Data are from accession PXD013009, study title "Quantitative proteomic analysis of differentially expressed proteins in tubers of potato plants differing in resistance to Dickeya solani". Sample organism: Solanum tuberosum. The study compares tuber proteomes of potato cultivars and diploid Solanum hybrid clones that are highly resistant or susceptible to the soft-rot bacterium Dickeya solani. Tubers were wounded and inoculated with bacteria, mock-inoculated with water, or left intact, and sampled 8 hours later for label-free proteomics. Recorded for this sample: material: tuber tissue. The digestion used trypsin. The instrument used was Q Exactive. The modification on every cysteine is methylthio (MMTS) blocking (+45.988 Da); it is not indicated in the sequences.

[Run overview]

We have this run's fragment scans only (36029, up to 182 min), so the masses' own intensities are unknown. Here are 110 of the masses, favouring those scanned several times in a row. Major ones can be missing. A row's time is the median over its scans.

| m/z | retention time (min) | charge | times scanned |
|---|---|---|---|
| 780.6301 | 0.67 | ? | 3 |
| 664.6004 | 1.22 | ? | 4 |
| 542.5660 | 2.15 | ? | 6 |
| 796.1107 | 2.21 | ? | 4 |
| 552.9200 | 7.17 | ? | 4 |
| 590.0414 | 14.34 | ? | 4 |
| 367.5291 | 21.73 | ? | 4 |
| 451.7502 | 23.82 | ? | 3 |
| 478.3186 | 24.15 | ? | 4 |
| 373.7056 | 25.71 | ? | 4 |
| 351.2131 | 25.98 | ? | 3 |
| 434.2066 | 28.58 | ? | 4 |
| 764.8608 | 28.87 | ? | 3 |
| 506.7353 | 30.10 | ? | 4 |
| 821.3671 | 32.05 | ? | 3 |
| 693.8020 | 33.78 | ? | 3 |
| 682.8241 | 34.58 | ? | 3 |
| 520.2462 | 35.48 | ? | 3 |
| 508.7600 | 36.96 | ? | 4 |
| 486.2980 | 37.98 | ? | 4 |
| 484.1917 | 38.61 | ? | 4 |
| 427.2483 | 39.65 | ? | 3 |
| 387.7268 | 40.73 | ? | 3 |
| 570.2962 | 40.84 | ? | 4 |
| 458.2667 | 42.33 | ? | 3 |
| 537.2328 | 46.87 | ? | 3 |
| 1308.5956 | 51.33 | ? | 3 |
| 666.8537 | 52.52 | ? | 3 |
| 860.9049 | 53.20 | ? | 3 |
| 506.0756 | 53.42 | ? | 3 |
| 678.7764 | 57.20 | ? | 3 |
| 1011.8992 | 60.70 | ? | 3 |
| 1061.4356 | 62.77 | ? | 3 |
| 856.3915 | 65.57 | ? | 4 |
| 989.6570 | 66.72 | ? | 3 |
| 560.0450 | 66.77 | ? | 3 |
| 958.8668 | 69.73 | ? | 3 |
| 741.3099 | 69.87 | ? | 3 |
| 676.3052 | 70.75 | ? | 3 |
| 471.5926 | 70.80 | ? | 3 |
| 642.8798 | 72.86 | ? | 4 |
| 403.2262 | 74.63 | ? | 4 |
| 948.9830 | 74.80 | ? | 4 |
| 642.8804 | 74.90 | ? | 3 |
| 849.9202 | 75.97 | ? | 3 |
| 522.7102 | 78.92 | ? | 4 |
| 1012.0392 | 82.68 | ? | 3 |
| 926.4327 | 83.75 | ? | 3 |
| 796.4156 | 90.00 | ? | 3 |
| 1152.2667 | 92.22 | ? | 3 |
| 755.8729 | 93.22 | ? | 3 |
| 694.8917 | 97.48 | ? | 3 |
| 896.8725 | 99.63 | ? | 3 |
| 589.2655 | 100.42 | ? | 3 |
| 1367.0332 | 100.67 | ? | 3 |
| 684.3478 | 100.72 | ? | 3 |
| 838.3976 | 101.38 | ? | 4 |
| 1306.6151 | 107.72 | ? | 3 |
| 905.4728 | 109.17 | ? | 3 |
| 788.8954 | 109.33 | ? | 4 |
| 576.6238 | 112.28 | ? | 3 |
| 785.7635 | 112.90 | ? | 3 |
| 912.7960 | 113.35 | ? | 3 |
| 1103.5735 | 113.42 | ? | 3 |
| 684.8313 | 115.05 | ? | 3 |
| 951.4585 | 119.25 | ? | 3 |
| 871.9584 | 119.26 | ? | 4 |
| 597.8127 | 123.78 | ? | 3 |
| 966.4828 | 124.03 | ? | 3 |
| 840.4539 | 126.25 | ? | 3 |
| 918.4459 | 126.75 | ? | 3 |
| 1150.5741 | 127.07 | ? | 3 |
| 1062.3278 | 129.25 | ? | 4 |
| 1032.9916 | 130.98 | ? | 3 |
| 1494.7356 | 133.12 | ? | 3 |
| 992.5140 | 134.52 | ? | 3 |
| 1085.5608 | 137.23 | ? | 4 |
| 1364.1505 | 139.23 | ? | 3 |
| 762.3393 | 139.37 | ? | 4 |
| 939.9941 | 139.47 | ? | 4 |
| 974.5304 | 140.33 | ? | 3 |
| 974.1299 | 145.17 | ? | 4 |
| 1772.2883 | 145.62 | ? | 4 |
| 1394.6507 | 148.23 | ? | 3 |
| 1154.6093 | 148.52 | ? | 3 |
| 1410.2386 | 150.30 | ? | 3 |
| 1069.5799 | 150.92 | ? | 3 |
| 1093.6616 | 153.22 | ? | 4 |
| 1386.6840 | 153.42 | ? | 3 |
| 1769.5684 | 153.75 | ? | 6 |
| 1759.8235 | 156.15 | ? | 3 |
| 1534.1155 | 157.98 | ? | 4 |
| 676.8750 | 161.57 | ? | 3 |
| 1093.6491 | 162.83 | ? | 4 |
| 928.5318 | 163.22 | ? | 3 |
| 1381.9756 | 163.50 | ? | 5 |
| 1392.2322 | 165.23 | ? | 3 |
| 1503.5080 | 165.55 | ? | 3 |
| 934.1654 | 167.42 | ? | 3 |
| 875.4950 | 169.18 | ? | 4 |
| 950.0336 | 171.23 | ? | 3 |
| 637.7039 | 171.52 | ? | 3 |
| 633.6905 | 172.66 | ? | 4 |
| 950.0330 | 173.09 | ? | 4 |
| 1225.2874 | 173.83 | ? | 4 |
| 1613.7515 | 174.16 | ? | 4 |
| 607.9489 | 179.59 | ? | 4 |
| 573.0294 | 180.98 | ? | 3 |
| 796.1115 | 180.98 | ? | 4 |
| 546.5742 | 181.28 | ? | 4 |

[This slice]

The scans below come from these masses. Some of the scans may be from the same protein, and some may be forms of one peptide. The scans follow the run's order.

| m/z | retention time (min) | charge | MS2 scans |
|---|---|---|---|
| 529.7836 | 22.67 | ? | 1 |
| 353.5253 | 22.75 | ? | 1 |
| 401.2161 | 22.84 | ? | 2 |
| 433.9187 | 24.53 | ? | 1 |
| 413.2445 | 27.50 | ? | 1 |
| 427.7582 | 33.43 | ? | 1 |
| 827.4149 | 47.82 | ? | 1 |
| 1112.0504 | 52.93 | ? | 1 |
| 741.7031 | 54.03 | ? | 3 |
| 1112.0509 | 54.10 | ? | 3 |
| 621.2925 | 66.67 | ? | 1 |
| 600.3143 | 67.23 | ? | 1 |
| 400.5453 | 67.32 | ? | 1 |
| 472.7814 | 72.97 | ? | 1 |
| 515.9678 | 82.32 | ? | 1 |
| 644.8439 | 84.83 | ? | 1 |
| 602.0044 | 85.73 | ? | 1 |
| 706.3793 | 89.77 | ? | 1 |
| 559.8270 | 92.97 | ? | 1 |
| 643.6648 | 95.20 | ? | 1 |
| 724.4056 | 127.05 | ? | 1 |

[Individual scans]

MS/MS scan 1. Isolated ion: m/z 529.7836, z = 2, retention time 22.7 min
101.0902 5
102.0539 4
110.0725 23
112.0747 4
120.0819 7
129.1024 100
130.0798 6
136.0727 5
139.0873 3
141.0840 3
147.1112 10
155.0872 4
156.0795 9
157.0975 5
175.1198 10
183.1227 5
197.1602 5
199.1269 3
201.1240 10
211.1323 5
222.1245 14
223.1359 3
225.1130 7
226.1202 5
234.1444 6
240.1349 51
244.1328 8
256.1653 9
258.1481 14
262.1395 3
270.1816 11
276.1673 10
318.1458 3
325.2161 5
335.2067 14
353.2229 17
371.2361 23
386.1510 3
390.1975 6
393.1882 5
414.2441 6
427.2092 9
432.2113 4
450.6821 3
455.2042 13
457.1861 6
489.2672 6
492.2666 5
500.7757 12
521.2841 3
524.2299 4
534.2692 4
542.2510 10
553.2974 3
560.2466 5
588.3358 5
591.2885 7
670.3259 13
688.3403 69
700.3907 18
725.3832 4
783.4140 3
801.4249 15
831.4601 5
Fragment annotation: 147.11 = y1, 234.14 = y2, 534.27 = y4, 591.29 = y5, 688.34 = y6, 801.42 = y7, 258.15 = b2, 371.24 = b3, 129.10 = y1-H2O, 670.33 = y6-H2O, 783.41 = y7-H2O, 240.13 = b2-H2O, 353.22 = b3-H2O, 102.05 = a1, 318.15 = internal PGY, 455.20 = internal PGYH, 110.07 = immonium H, 136.07 = immonium Y
Top hit: EKLPGYHSK
Confidence in the match: 0.99
Next best: n/a
Protein: Cold-stress inducible protein (CI7, O04232)

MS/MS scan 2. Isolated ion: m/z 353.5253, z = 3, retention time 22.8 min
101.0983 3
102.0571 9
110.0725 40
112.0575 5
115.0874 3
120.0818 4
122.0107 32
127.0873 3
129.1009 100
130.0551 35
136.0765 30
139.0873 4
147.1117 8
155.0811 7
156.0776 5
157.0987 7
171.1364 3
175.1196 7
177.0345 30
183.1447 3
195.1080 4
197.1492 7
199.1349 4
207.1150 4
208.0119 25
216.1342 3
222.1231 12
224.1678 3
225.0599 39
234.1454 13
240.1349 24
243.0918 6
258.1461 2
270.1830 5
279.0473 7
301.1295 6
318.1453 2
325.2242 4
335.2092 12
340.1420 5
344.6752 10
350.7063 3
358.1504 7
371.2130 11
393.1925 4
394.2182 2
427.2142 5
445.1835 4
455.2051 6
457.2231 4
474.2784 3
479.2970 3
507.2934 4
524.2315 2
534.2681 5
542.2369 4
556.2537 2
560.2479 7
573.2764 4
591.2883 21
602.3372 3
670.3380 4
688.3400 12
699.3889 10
The same neutral mass as scan 1, at another charge and at about the same time. The peaks in common include that scan's b2, y1, y2, y4, y5 and y6.
Fragment annotation: 147.11 = y1, 234.15 = y2, 534.27 = y4, 591.29 = y5, 688.34 = y6, 344.68 = y6 2+, 258.15 = b2, 129.10 = y1-H2O, 216.13 = y2-H2O, 573.28 = y5-H2O, 670.34 = y6-H2O, 240.13 = b2-H2O, 507.29 = b5-H2O, 318.15 = internal PGY, 358.15 = internal GYH, 445.18 = internal GYHS, 455.21 = internal PGYH, 542.24 = internal PGYHS, 110.07 = immonium H, 136.08 = immonium Y
Top hit: EKLPGYHSK
Confidence in the match: 0.99
Next best: n/a
Protein: Cold-stress inducible protein (CI7, O04232)

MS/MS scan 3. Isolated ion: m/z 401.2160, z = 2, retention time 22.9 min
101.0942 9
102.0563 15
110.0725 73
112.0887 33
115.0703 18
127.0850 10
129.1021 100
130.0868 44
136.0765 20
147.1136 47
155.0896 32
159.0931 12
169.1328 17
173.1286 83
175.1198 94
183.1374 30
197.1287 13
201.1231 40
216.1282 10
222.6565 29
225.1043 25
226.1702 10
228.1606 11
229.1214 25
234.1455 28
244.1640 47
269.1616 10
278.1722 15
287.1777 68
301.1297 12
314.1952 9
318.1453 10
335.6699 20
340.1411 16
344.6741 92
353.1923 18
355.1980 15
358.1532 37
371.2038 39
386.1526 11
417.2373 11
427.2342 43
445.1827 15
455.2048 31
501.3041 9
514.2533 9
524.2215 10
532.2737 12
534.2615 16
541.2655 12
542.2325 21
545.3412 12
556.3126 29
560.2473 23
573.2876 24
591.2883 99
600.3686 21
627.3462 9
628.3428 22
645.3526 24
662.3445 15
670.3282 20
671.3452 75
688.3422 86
Compared with scan 1, the neutral mass is about 257.14 Da lighter. Recurring here: scan 1's y1, y2, y4, y5 and y6.
Fragment annotation: 147.11 = y1, 234.15 = y2, 371.20 = y3, 534.26 = y4, 591.29 = y5, 688.34 = y6, 344.67 = y6 2+, 129.10 = y1-H2O, 130.09 = y1-NH3, 353.19 = y3-H2O, 670.33 = y6-H2O, 335.67 = y6-H2O 2+, 318.15 = internal PGY, 358.15 = internal GYH, 445.18 = internal GYHS, 455.20 = internal PGYH, 542.23 = internal PGYHS, 110.07 = immonium H, 136.08 = immonium Y
Top hit: LPGYHSK
Confidence in the match: 0.99
Next best: n/a
Protein: Cold-stress inducible protein (CI7, O04232)

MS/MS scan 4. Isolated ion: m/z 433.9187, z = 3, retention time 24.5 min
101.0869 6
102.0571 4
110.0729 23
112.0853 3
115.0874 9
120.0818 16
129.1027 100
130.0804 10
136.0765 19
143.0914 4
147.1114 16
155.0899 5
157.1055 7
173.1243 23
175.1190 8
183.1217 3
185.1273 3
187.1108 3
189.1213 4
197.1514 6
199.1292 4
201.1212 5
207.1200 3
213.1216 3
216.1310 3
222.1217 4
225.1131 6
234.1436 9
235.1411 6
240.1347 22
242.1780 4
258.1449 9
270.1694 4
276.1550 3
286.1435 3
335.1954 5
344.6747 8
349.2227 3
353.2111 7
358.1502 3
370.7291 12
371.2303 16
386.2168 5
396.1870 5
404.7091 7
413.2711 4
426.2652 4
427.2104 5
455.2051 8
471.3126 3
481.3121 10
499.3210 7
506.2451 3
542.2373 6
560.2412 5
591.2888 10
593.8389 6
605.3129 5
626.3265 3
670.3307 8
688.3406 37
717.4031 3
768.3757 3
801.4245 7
Compared with scan 2, the neutral mass is about 241.18 Da heavier. Shared peaks include scan 2's y1, y2, y5, y6 and y6 2+. Shifted by that mass: scan 2's b2 to 499.32 (b4 here).
Fragment annotation: 147.11 = y1, 234.14 = y2, 591.29 = y5, 688.34 = y6, 344.67 = y6 2+, 801.42 = y7, 593.84 = y10 2+, 371.23 = b3, 499.32 = b4, 129.10 = y1-H2O, 216.13 = y2-H2O, 670.33 = y6-H2O, 481.31 = b4-H2O, 358.15 = internal GYH, 455.21 = internal PGYH, 542.24 = internal PGYHS, 110.07 = immonium H, 136.08 = immonium Y
Top hit: IKEKLPGYHSK
Confidence in the match: 0.99
Next best: n/a
Protein: Cold-stress inducible protein (CI7, O04232)

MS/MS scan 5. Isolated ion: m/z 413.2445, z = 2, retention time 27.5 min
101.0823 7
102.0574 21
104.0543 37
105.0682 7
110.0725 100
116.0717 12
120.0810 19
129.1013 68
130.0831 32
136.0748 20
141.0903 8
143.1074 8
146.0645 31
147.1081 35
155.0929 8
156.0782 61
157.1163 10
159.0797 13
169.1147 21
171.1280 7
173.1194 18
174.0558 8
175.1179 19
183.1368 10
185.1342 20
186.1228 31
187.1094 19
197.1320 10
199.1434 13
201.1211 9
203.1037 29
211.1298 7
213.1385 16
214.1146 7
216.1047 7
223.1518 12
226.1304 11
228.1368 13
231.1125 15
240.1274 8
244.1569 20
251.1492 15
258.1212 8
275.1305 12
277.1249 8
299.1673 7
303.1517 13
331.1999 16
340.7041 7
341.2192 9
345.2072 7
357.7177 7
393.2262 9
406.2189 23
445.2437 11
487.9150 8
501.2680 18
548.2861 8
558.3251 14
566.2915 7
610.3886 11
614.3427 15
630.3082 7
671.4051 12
Fragment annotation: 251.15 = b2, 566.29 = b5, 129.10 = y1-H2O, 671.41 = y6-NH3, 548.29 = b5-H2O, 223.15 = a2, 110.07 = immonium H
Top hit: HLESVIK
Confidence in the match: 0.75
Next best: n/a
Protein: Dynamin (KY290_034565, A0ABQ7U3K0), if the peptide is right

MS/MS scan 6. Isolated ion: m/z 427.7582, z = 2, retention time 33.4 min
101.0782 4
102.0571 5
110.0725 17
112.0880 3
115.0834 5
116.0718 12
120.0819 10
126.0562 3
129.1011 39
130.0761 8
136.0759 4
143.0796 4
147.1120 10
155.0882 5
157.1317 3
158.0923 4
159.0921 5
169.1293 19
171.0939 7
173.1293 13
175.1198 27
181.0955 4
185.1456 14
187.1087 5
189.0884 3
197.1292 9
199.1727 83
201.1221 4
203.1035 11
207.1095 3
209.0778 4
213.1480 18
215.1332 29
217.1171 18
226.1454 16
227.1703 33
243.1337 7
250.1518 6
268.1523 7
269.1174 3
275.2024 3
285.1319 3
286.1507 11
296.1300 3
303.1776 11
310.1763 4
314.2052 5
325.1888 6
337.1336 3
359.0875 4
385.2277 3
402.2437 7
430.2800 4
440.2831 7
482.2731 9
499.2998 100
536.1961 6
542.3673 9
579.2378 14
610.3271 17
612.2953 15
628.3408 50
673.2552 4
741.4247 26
Fragment annotation: 175.12 = y1, 303.18 = y2, 402.24 = y3, 499.30 = y4, 250.15 = y4 2+, 628.34 = y5, 741.42 = y6, 158.09 = y1-NH3, 286.15 = y2-NH3, 482.27 = y4-NH3, 610.33 = y5-H2O, 325.19 = internal PVQ, 112.09 = immonium R-NH3
Top hit: ILEPVQR
Confidence in the match: 0.98
Next best: n/a
Protein: RRM domain-containing protein (KY290_022284, A0ABQ7V415)

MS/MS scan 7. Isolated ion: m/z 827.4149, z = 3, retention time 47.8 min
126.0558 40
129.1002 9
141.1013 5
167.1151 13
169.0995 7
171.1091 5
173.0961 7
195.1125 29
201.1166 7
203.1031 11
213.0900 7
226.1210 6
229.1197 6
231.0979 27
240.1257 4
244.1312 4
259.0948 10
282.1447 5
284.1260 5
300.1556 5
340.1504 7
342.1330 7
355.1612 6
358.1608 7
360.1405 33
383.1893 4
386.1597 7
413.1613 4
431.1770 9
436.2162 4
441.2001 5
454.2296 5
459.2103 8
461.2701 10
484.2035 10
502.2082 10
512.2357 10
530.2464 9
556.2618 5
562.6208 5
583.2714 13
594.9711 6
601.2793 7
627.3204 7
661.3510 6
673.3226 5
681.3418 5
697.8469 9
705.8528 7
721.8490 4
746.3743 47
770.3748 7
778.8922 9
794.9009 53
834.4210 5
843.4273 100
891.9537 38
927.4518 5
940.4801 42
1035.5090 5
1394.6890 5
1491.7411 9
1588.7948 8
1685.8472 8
Fragment annotation: 461.27 = y4, 661.35 = y6, 927.45 = y8, 1394.69 = y13, 697.85 = y13 2+, 1491.74 = y14, 746.37 = y14 2+, 1588.79 = y15, 794.90 = y15 2+, 1685.85 = y16, 843.43 = y16 2+, 891.95 = y17 2+, 940.48 = y18 2+, 231.10 = b2, 360.14 = b3, 459.21 = b4, 530.25 = b5, 601.28 = b6, 834.42 = y16-H2O 2+, 342.13 = b3-H2O, 441.20 = b4-H2O, 512.24 = b5-H2O, 583.27 = b6-H2O, 203.10 = a2, 195.11 = internal PP, 229.12 = internal EV, 282.14 = internal EVA-H2O, 300.16 = internal EVA, 340.15 = internal EEV-H2O, 358.16 = internal EEV
Top hit: TEEVAAPPPPPPAAVEHEAEGKEK
Confidence in the match: 0.99
Next best: n/a
Protein: Cold-stress inducible protein (CI7, O04232)

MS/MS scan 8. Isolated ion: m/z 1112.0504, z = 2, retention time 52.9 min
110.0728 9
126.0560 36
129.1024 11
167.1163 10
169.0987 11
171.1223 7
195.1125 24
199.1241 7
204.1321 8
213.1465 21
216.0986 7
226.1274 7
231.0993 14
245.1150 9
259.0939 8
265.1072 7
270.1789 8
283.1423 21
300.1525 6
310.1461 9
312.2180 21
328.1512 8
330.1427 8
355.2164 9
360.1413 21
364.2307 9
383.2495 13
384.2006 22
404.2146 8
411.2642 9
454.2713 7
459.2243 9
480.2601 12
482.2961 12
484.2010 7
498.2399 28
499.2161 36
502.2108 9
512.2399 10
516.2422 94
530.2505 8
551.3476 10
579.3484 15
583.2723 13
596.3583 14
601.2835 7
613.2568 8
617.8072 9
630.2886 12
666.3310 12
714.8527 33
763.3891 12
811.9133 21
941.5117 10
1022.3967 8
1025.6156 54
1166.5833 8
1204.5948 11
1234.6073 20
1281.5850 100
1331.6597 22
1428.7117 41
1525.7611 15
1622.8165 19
Against scan 7, the neutral mass is about 257.14 Da lighter. The peaks in common include scan 7's b2, b3, b5 and b6. Shifted by that mass, divided by the ion's charge: scan 7's y4 to 204.13 (y2 here), y6 to 404.21 (y4 here), y14 to 1234.61 (y12 here), y14 2+ to 617.81 (y12 2+ here), y15 to 1331.66 (y13 here).
Fragment annotation: 204.13 = y2, 404.21 = y4, 1234.61 = y12, 617.81 = y12 2+, 1331.66 = y13, 666.33 = y13 2+, 1428.71 = y14, 714.85 = y14 2+, 1525.76 = y15, 763.39 = y15 2+, 1622.82 = y16, 811.91 = y16 2+, 231.10 = b2, 360.14 = b3, 530.25 = b5, 601.28 = b6, 129.10 = y1-H2O, 512.24 = b5-H2O, 583.27 = b6-H2O, 110.07 = immonium H
Top hit: TEEVAAPPPPPPAAVEHEAEGK
Confidence in the match: 0.90
Next best: n/a
Protein: Cold-stress inducible protein (CI7, O04232)

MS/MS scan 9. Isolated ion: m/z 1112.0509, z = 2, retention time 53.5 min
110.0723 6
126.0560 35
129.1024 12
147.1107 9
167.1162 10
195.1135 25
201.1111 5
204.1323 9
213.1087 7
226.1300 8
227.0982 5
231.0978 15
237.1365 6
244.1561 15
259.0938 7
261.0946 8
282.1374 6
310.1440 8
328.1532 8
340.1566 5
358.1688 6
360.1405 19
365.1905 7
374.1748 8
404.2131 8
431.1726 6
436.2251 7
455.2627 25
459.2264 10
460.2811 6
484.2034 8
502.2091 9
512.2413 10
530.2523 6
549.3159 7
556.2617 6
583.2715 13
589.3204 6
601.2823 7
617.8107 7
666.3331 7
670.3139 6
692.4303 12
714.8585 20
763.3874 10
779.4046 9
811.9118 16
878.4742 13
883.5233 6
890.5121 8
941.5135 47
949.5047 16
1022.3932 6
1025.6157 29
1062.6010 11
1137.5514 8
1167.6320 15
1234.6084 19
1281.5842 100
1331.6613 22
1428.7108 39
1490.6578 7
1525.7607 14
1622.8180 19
Same precursor as scan 8. Recurring here: scan 8's y13, y13 2+, y14, y14 2+, y15, y15 2+, y16 and y16 2+.
Fragment annotation: 147.11 = y1, 204.13 = y2, 404.21 = y4, 670.31 = y6, 1137.55 = y11, 1234.61 = y12, 617.81 = y12 2+, 1331.66 = y13, 666.33 = y13 2+, 1428.71 = y14, 714.86 = y14 2+, 1525.76 = y15, 763.39 = y15 2+, 1622.82 = y16, 811.91 = y16 2+, 231.10 = b2, 360.14 = b3, 601.28 = b6, 129.10 = y1-H2O, 512.24 = b5-H2O, 583.27 = b6-H2O, 110.07 = immonium H
Top hit: TEEVAAPPPPPPAAVEHEAEGK
Confidence in the match: 0.99
Next best: n/a
Protein: Cold-stress inducible protein (CI7, O04232)

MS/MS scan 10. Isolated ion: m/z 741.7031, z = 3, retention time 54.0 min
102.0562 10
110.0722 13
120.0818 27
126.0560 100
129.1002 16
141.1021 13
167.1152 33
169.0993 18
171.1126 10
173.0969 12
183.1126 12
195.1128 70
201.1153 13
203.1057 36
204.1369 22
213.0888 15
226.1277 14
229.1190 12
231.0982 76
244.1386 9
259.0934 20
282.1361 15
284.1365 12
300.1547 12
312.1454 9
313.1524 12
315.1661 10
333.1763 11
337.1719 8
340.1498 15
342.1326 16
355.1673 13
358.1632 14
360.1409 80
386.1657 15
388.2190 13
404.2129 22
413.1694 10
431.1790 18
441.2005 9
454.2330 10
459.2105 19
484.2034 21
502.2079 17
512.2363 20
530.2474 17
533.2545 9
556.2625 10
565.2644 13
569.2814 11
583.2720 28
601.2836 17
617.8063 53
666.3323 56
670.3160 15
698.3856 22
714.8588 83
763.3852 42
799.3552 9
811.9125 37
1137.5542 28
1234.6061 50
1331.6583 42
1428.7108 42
Same neutral mass as scan 9, at another charge. The peaks in common include that scan's y12, y12 2+, y13, y13 2+, y14, y14 2+, y15 2+ and y16 2+.
Fragment annotation: 204.14 = y2, 333.18 = y3, 404.21 = y4, 533.25 = y5, 670.32 = y6, 799.36 = y7, 1137.55 = y11, 569.28 = y11 2+, 1234.61 = y12, 617.81 = y12 2+, 1331.66 = y13, 666.33 = y13 2+, 1428.71 = y14, 714.86 = y14 2+, 763.39 = y15 2+, 811.91 = y16 2+, 231.10 = b2, 360.14 = b3, 459.21 = b4, 530.25 = b5, 601.28 = b6, 315.17 = y3-H2O, 213.09 = b2-H2O, 342.13 = b3-H2O, 441.20 = b4-H2O, 512.24 = b5-H2O, 583.27 = b6-H2O, 203.11 = a2, 171.11 = internal VA, 195.11 = internal PP, 229.12 = internal EV, 259.09 = internal EE, 300.15 = internal EVA, 340.15 = internal EEV-H2O, 358.16 = internal EEV, 102.06 = immonium E, 110.07 = immonium H
Top hit: TEEVAAPPPPPPAAVEHEAEGK
Confidence in the match: 0.99
Next best: n/a
Protein: Cold-stress inducible protein (CI7, O04232)

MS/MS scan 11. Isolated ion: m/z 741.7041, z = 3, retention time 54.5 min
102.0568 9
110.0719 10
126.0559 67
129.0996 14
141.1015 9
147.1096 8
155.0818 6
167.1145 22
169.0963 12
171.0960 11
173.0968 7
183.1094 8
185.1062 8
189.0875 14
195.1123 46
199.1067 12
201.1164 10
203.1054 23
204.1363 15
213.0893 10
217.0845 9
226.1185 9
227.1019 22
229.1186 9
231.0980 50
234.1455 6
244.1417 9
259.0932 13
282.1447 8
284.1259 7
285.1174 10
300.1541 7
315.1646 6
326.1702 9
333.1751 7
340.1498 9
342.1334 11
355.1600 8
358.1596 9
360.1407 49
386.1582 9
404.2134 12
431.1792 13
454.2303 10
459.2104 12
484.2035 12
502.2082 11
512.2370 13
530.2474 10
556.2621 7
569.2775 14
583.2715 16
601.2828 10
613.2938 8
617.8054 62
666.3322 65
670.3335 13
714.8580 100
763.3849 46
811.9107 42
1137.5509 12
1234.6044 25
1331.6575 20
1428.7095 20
The same precursor as scan 10. The peaks in common include that scan's y12, y12 2+, y13, y13 2+, y14, y14 2+, y15 2+ and y16 2+.
Fragment annotation: 204.14 = y2, 333.18 = y3, 404.21 = y4, 1137.55 = y11, 569.28 = y11 2+, 1234.60 = y12, 617.81 = y12 2+, 1331.66 = y13, 666.33 = y13 2+, 1428.71 = y14, 714.86 = y14 2+, 763.38 = y15 2+, 811.91 = y16 2+, 231.10 = b2, 360.14 = b3, 459.21 = b4, 530.25 = b5, 601.28 = b6, 315.16 = y3-H2O, 213.09 = b2-H2O, 512.24 = b5-H2O, 583.27 = b6-H2O, 203.11 = a2, 141.10 = internal AP-CO, 169.10 = internal AP, 195.11 = internal PP, 229.12 = internal EV, 259.09 = internal EE, 282.14 = internal EVA-H2O, 300.15 = internal EVA, 340.15 = internal EEV-H2O, 358.16 = internal EEV, 110.07 = immonium H
Top hit: TEEVAAPPPPPPAAVEHEAEGK
Confidence in the match: 0.99
Next best: n/a
Protein: Cold-stress inducible protein (CI7, O04232)

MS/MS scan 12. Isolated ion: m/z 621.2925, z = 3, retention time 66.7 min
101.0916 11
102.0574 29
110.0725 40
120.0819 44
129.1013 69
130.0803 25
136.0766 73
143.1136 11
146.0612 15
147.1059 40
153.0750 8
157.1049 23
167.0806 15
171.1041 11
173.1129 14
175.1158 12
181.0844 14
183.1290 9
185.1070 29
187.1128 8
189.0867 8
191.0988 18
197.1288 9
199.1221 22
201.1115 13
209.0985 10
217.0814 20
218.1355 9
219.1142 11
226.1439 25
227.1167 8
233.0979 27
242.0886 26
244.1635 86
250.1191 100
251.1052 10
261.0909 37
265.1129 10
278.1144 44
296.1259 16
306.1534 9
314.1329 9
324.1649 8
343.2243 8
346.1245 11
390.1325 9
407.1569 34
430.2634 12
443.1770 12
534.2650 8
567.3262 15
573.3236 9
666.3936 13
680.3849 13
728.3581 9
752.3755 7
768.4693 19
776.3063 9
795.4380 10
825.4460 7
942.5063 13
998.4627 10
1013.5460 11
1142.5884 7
Fragment annotation: 244.16 = y2, 430.26 = y4, 567.33 = y5, 795.44 = y7, 942.51 = y8, 1013.55 = y9, 1142.59 = y10, 728.36 = y13 2+, 278.11 = b2, 407.16 = b3, 129.10 = y1-H2O, 261.09 = b2-NH3, 390.13 = b3-NH3, 250.12 = a2, 189.09 = internal SE-CO, 197.13 = internal VP, 217.08 = internal SE, 219.11 = internal AF, 296.13 = internal EPS-H2O, 314.13 = internal EPS, 324.16 = internal HSV, 346.12 = internal SEE, 443.18 = internal EPSE, 110.07 = immonium H, 120.08 = immonium F, 136.08 = immonium Y
Top hit: NYEPSEEAFDIHSVPK
Confidence in the match: 0.99
Next best: n/a
Protein: Coatomer subunit gamma (KY290_003252, A0ABQ7WSE4)

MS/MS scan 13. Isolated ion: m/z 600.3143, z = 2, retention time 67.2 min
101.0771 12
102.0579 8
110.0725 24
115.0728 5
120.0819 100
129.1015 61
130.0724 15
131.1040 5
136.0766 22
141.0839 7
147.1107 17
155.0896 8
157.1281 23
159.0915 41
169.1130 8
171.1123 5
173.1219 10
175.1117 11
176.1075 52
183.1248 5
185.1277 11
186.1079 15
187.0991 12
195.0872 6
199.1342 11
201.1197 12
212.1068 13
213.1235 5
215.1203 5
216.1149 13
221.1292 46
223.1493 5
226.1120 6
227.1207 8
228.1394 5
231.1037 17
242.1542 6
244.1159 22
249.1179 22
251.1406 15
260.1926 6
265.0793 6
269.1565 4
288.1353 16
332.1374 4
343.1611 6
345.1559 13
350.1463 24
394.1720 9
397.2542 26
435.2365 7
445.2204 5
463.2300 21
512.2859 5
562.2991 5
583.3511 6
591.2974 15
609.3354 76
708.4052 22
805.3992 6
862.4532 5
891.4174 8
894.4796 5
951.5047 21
Fragment annotation: 147.11 = y1, 260.19 = y2, 397.25 = y3, 512.29 = y4, 609.34 = y5, 708.41 = y6, 894.48 = y7, 951.50 = y8, 591.30 = b5, 129.10 = y1-H2O, 288.14 = b3-H2O, 221.13 = a2, 345.16 = internal TGW, 350.15 = internal PDH, 463.23 = internal PDHL, 110.07 = immonium H, 120.08 = immonium F, 159.09 = immonium W
Top hit: FTGWVPDHLK
Confidence in the match: 0.99
Next best: n/a
Protein: Protein kinase domain-containing protein (KY290_019350, A0ABQ7VGS6)

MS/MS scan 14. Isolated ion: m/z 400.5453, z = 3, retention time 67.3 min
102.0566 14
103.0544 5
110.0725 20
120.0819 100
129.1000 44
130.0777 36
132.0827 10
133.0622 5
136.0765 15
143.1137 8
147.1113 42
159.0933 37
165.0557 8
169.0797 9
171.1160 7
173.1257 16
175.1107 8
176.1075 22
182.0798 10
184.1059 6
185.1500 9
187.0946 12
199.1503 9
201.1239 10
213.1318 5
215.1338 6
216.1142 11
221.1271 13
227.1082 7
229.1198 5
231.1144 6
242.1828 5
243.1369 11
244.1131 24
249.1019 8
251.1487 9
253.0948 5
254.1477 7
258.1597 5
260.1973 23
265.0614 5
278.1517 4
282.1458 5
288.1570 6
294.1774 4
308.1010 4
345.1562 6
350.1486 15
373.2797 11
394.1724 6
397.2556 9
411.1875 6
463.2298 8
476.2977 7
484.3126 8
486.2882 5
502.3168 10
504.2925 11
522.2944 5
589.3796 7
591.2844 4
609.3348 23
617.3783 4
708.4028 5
Same neutral mass as scan 13, in a different charge state and at about the same time. Recurring here: scan 13's b5, y1, y2, y3, y5 and y6.
Fragment annotation: 147.11 = y1, 260.20 = y2, 397.26 = y3, 609.33 = y5, 708.40 = y6, 591.28 = b5, 231.11 = b2-H2O, 221.13 = a2, 278.15 = a3, 345.16 = internal TGW, 463.23 = internal PDHL, 110.07 = immonium H, 120.08 = immonium F, 159.09 = immonium W
Top hit: FTGWVPDHLK
Confidence in the match: 0.95
Next best: n/a
Protein: Protein kinase domain-containing protein (KY290_019350, A0ABQ7VGS6)

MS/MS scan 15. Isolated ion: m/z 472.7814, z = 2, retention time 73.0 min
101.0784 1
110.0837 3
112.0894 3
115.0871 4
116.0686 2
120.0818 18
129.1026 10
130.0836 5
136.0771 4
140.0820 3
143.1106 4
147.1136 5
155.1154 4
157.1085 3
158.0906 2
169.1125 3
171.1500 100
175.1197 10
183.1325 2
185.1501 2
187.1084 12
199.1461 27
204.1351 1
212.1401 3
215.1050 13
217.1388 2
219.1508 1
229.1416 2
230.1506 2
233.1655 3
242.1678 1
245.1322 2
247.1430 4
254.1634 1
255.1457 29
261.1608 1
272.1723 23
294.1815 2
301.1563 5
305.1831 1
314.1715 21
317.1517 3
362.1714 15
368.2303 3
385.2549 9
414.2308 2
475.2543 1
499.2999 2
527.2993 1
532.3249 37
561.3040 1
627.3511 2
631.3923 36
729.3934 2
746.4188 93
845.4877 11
Fragment annotation: 175.12 = y1, 272.17 = y2, 385.25 = y3, 532.32 = y4, 631.39 = y5, 746.42 = y6, 845.49 = y7, 199.15 = b2, 314.17 = b3, 157.11 = y1-H2O, 158.09 = y1-NH3, 254.16 = y2-H2O, 255.15 = y2-NH3, 368.23 = y3-NH3, 729.39 = y6-NH3, 171.15 = a2, 187.11 = internal VD-CO, 215.11 = internal VD, 219.15 = internal VF-CO, 233.17 = internal FI-CO, 247.14 = internal VF, 261.16 = internal FI, 362.17 = internal DVF, 475.25 = internal DVFI, 120.08 = immonium F
Top hit: VVDVFIPR
Confidence in the match: 0.99
Next best: n/a
Protein: RRM domain-containing protein (KY290_022284, A0ABQ7V415)

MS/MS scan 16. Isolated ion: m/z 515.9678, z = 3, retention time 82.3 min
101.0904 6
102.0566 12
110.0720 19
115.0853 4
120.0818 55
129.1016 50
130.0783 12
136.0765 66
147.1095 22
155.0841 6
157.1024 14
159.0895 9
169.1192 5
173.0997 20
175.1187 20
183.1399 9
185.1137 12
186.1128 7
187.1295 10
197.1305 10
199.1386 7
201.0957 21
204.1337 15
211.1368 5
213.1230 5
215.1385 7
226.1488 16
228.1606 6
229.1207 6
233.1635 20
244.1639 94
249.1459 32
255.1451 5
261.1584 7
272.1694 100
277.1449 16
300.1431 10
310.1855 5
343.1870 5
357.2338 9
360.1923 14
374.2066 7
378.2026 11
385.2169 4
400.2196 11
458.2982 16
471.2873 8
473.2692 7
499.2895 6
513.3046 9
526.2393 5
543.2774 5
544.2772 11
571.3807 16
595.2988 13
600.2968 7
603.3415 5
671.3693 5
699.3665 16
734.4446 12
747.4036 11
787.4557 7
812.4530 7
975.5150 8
Fragment annotation: 244.16 = y2, 458.30 = y4, 571.38 = y5, 734.44 = y6, 543.28 = b5, 600.30 = b6, 699.37 = b7, 812.45 = b8, 975.52 = b9, 129.10 = y1-H2O, 671.37 = a7, 360.19 = internal YIT-H2O, 378.20 = internal YIT, 400.22 = internal VKDG, 102.06 = immonium E, 136.08 = immonium Y
Top hit: AEVKDGVLYITIPK
Confidence in the match: 0.99
Next best: n/a
Protein: Uncharacterized protein (KY290_024565, A0ABQ7UR16)

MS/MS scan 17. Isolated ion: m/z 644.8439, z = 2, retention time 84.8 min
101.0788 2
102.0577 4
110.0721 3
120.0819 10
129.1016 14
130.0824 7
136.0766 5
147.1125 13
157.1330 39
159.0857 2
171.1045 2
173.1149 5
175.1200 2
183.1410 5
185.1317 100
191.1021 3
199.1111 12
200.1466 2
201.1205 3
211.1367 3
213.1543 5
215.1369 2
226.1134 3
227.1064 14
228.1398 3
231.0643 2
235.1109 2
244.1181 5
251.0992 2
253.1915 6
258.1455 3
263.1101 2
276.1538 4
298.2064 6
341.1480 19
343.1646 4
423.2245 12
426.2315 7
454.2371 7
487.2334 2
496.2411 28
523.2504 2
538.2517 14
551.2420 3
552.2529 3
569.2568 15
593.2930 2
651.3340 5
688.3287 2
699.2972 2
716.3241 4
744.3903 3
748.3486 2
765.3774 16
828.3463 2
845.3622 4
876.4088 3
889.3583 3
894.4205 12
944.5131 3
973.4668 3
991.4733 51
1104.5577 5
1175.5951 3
Fragment annotation: 147.11 = y1, 276.15 = y2, 423.22 = y3, 538.25 = y4, 651.33 = y5, 765.38 = y6, 894.42 = y7, 991.47 = y8, 496.24 = y8 2+, 1104.56 = y9, 1175.60 = y10, 129.10 = y1-H2O, 258.15 = y2-H2O, 748.35 = y6-NH3, 876.41 = y7-H2O, 973.47 = y8-H2O, 487.23 = y8-H2O 2+, 157.13 = a2, 341.15 = internal PEN, 569.26 = internal PENID, 716.32 = internal PENIDF, 120.08 = immonium F
Top hit: IALPENIDFEK
Confidence in the match: 0.99
Next best: n/a
Protein: Uncharacterized protein (KY290_024565, A0ABQ7UR16)

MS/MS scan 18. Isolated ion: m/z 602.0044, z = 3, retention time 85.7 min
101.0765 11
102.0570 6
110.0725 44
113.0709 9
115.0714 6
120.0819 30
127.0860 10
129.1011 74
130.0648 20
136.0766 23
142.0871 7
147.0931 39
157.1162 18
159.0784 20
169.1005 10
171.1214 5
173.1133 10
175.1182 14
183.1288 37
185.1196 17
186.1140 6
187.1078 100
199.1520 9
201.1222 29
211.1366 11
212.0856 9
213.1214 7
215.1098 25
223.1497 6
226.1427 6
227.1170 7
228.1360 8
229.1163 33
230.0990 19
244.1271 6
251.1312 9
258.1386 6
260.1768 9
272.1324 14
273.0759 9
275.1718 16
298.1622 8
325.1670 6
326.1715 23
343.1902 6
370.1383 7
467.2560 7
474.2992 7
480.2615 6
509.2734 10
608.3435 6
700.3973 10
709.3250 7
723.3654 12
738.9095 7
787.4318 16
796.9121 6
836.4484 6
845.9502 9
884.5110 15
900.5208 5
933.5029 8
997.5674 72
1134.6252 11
Fragment annotation: 175.12 = y1, 474.30 = y4, 700.40 = y6, 787.43 = y7, 900.52 = y8, 997.57 = y9, 1134.63 = y10, 738.91 = y13 2+, 845.95 = y15 2+, 229.12 = b2, 201.12 = a2, 326.17 = internal PEV, 110.07 = immonium H
Top hit: LDVTQLHPLSPEVISR
Confidence in the match: 0.99
Next best: n/a
Protein: protein-synthesizing GTPase (LOC102585342, M1AST3)

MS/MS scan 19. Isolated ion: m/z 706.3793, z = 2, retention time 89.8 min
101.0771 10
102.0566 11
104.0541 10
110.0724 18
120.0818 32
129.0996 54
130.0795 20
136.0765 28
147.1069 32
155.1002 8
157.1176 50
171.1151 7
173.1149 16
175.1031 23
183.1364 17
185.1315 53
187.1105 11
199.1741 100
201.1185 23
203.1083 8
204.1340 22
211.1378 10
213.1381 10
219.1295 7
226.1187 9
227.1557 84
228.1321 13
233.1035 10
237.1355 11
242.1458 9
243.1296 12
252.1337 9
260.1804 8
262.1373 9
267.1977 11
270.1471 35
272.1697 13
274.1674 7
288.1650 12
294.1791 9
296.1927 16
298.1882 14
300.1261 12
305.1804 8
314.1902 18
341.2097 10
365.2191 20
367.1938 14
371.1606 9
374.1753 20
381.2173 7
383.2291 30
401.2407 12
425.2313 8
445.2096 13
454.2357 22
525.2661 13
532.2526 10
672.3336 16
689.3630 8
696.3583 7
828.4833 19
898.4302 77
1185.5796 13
Fragment annotation: 204.13 = y2, 367.19 = y3, 525.27 = y5, 672.33 = y6, 898.43 = y8, 1185.58 = y11, 401.24 = b4, 187.11 = y2-NH3, 296.19 = b3-H2O, 383.23 = b4-H2O, 445.21 = internal PEFA, 120.08 = immonium F, 136.08 = immonium Y
Top hit: LLSSIPEFASYGK
Confidence in the match: 0.99
Next best: n/a
Protein: Coatomer subunit gamma (KY290_003252, A0ABQ7WSE4)

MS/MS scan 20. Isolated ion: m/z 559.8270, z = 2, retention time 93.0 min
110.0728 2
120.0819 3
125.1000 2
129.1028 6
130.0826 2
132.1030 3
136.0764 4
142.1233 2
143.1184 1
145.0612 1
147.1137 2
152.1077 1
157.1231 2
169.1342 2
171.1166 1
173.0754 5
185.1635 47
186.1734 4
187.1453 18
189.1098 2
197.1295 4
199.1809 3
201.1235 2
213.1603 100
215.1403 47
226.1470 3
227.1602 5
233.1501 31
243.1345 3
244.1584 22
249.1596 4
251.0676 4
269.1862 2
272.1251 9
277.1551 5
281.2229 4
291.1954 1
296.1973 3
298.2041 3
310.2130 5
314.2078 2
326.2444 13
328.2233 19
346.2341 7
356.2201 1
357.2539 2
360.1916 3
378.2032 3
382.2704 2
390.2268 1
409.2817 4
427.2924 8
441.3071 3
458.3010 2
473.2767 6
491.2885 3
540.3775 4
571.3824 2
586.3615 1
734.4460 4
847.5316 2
Compared with scan 16, this peptide measures about 427.24 Da lighter. Shared peaks include that scan's y4, y5 and y6. Shifted by that mass: that scan's b7 to 272.13 (b3 here).
Fragment annotation: 147.11 = y1, 357.25 = y3, 458.30 = y4, 571.38 = y5, 734.45 = y6, 847.53 = y7, 272.13 = b3, 129.10 = y1-H2O, 145.06 = a2, 136.08 = immonium Y
Top hit: DGVLYITIPK
Confidence in the match: 0.80
Next best: n/a
Protein: Uncharacterized protein (KY290_024565, A0ABQ7UR16), if the peptide is right

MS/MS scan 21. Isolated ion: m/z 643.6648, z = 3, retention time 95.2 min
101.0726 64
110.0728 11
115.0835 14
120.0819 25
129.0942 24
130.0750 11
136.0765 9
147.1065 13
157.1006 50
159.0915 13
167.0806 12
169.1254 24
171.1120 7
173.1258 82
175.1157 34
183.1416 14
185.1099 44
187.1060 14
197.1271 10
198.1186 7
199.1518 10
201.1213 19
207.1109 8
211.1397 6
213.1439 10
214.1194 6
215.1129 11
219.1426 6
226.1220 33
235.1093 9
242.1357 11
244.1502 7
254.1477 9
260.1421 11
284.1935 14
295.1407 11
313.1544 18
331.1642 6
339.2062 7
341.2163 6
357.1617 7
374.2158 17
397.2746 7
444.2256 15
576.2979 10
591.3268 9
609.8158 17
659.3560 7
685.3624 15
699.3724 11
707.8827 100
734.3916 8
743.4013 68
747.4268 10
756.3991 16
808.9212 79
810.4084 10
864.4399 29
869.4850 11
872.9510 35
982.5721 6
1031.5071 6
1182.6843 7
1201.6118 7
Fragment annotation: 175.12 = y1, 591.33 = y5, 747.43 = y6, 374.22 = y6 2+, 609.82 = y10 2+, 659.36 = y11 2+, 707.88 = y12 2+, 743.40 = y13 2+, 808.92 = y14 2+, 872.95 = y15 2+, 313.15 = b3, 214.12 = y4-NH3 2+, 1031.51 = y8-NH3, 1201.61 = y10-NH3, 699.37 = y12-NH3 2+, 734.39 = y13-H2O 2+, 167.08 = b2-H2O, 295.14 = b3-H2O, 171.11 = internal GL, 197.13 = internal PV, 254.15 = internal PVG, 357.16 = internal PQM, 120.08 = immonium F, 159.09 = immonium W
Top hit: SPQMAPVGLWDRFPTAR
Confidence in the match: 0.99
Next best: n/a
Protein: Uncharacterized protein (KY290_024565, A0ABQ7UR16)

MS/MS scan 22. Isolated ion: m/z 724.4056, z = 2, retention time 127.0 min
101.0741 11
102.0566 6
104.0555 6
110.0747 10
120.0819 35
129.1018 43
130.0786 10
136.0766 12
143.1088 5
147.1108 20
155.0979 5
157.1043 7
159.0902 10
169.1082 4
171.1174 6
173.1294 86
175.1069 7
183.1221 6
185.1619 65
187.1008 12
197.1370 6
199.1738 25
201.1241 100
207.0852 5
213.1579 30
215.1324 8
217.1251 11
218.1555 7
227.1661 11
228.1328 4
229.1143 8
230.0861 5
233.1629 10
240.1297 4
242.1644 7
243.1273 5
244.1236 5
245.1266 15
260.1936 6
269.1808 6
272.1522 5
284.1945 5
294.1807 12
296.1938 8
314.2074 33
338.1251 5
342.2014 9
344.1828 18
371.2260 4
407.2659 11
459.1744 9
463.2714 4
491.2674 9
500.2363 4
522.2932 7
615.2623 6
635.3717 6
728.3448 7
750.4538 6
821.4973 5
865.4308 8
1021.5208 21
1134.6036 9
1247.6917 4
Fragment annotation: 147.11 = y1, 294.18 = y2, 407.27 = y3, 522.29 = y4, 635.37 = y5, 865.43 = y7, 1021.52 = y9, 1134.60 = y10, 1247.69 = y11, 201.12 = b2, 314.21 = b3, 129.10 = y1-H2O, 296.19 = b3-H2O, 173.13 = a2, 213.16 = internal VL, 284.19 = internal LLG, 342.20 = internal LDI, 459.17 = internal DDLD, 120.08 = immonium F
Top hit: TVLLGVDDLDIFK
Confidence in the match: 0.99
Next best: n/a
Protein: alpha,alpha-trehalose-phosphate synthase (UDP-forming) (StTS1, Q8S3L6)

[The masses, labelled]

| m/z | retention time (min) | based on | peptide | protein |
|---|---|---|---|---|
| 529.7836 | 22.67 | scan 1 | EKLPGYHSK | CI7 |
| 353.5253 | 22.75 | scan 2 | EKLPGYHSK | CI7 |
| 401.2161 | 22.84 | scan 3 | LPGYHSK | CI7 |
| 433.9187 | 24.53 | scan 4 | IKEKLPGYHSK | CI7 |
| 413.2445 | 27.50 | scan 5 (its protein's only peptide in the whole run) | HLESVIK (uncertain) | Dynamin (A0ABQ7U3K0), if the peptide is right (rests on one peptide) |
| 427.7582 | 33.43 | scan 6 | ILEPVQR | RRM domain-containing protein (A0ABQ7V415) |
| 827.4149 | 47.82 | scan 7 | TEEVAAPPPPPPAAVEHEAEGKEK | CI7 |
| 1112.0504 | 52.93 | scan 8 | TEEVAAPPPPPPAAVEHEAEGK | CI7 |
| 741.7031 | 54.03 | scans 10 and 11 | TEEVAAPPPPPPAAVEHEAEGK | CI7 |
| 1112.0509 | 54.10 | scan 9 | TEEVAAPPPPPPAAVEHEAEGK | CI7 |
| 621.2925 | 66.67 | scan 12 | NYEPSEEAFDIHSVPK | Coatomer subunit gamma (A0ABQ7WSE4) |
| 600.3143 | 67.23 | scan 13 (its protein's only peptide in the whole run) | FTGWVPDHLK | Protein kinase domain-containing protein (A0ABQ7VGS6) (rests on one peptide) |
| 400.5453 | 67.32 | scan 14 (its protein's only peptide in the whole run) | FTGWVPDHLK | Protein kinase domain-containing protein (A0ABQ7VGS6) (rests on one peptide) |
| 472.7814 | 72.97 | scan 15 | VVDVFIPR | RRM domain-containing protein (A0ABQ7V415) |
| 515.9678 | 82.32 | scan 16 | AEVKDGVLYITIPK | Uncharacterized protein (A0ABQ7UR16) |
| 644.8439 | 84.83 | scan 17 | IALPENIDFEK | Uncharacterized protein (A0ABQ7UR16) |
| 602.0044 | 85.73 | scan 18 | LDVTQLHPLSPEVISR | protein-synthesizing GTPase (M1AST3) |
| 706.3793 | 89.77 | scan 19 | LLSSIPEFASYGK | Coatomer subunit gamma (A0ABQ7WSE4) |
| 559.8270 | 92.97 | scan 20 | DGVLYITIPK (uncertain) | Uncharacterized protein (A0ABQ7UR16), if the peptide is right |
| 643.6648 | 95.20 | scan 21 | SPQMAPVGLWDRFPTAR | Uncharacterized protein (A0ABQ7UR16) |
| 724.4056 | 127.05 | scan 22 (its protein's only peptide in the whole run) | TVLLGVDDLDIFK | StTS1 (rests on one peptide) |

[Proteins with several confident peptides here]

- Scans 1, 2, 3, 4, 7, 8, 9, 10 and 11: 5 peptides of Cold-stress inducible protein (CI7, O04232). These scans cover residues 159-182 and 189-199 of its 209 residues.
- Scans 6 and 15: 2 peptides of RRM domain-containing protein (KY290_022284, A0ABQ7V415). These scans cover residues 42-49 and 106-112 of its 283 residues.
- Scans 12 and 19: 2 peptides of Coatomer subunit gamma (KY290_003252, A0ABQ7WSE4). These scans cover residues 573-588 and 625-637 of its 886 residues.
- Scans 16, 17 and 21: 3 peptides of Uncharacterized protein (KY290_024565, A0ABQ7UR16). These scans cover residues 174-190, 293-303 and 306-319 of its 332 residues. Scan 20 may belong here too.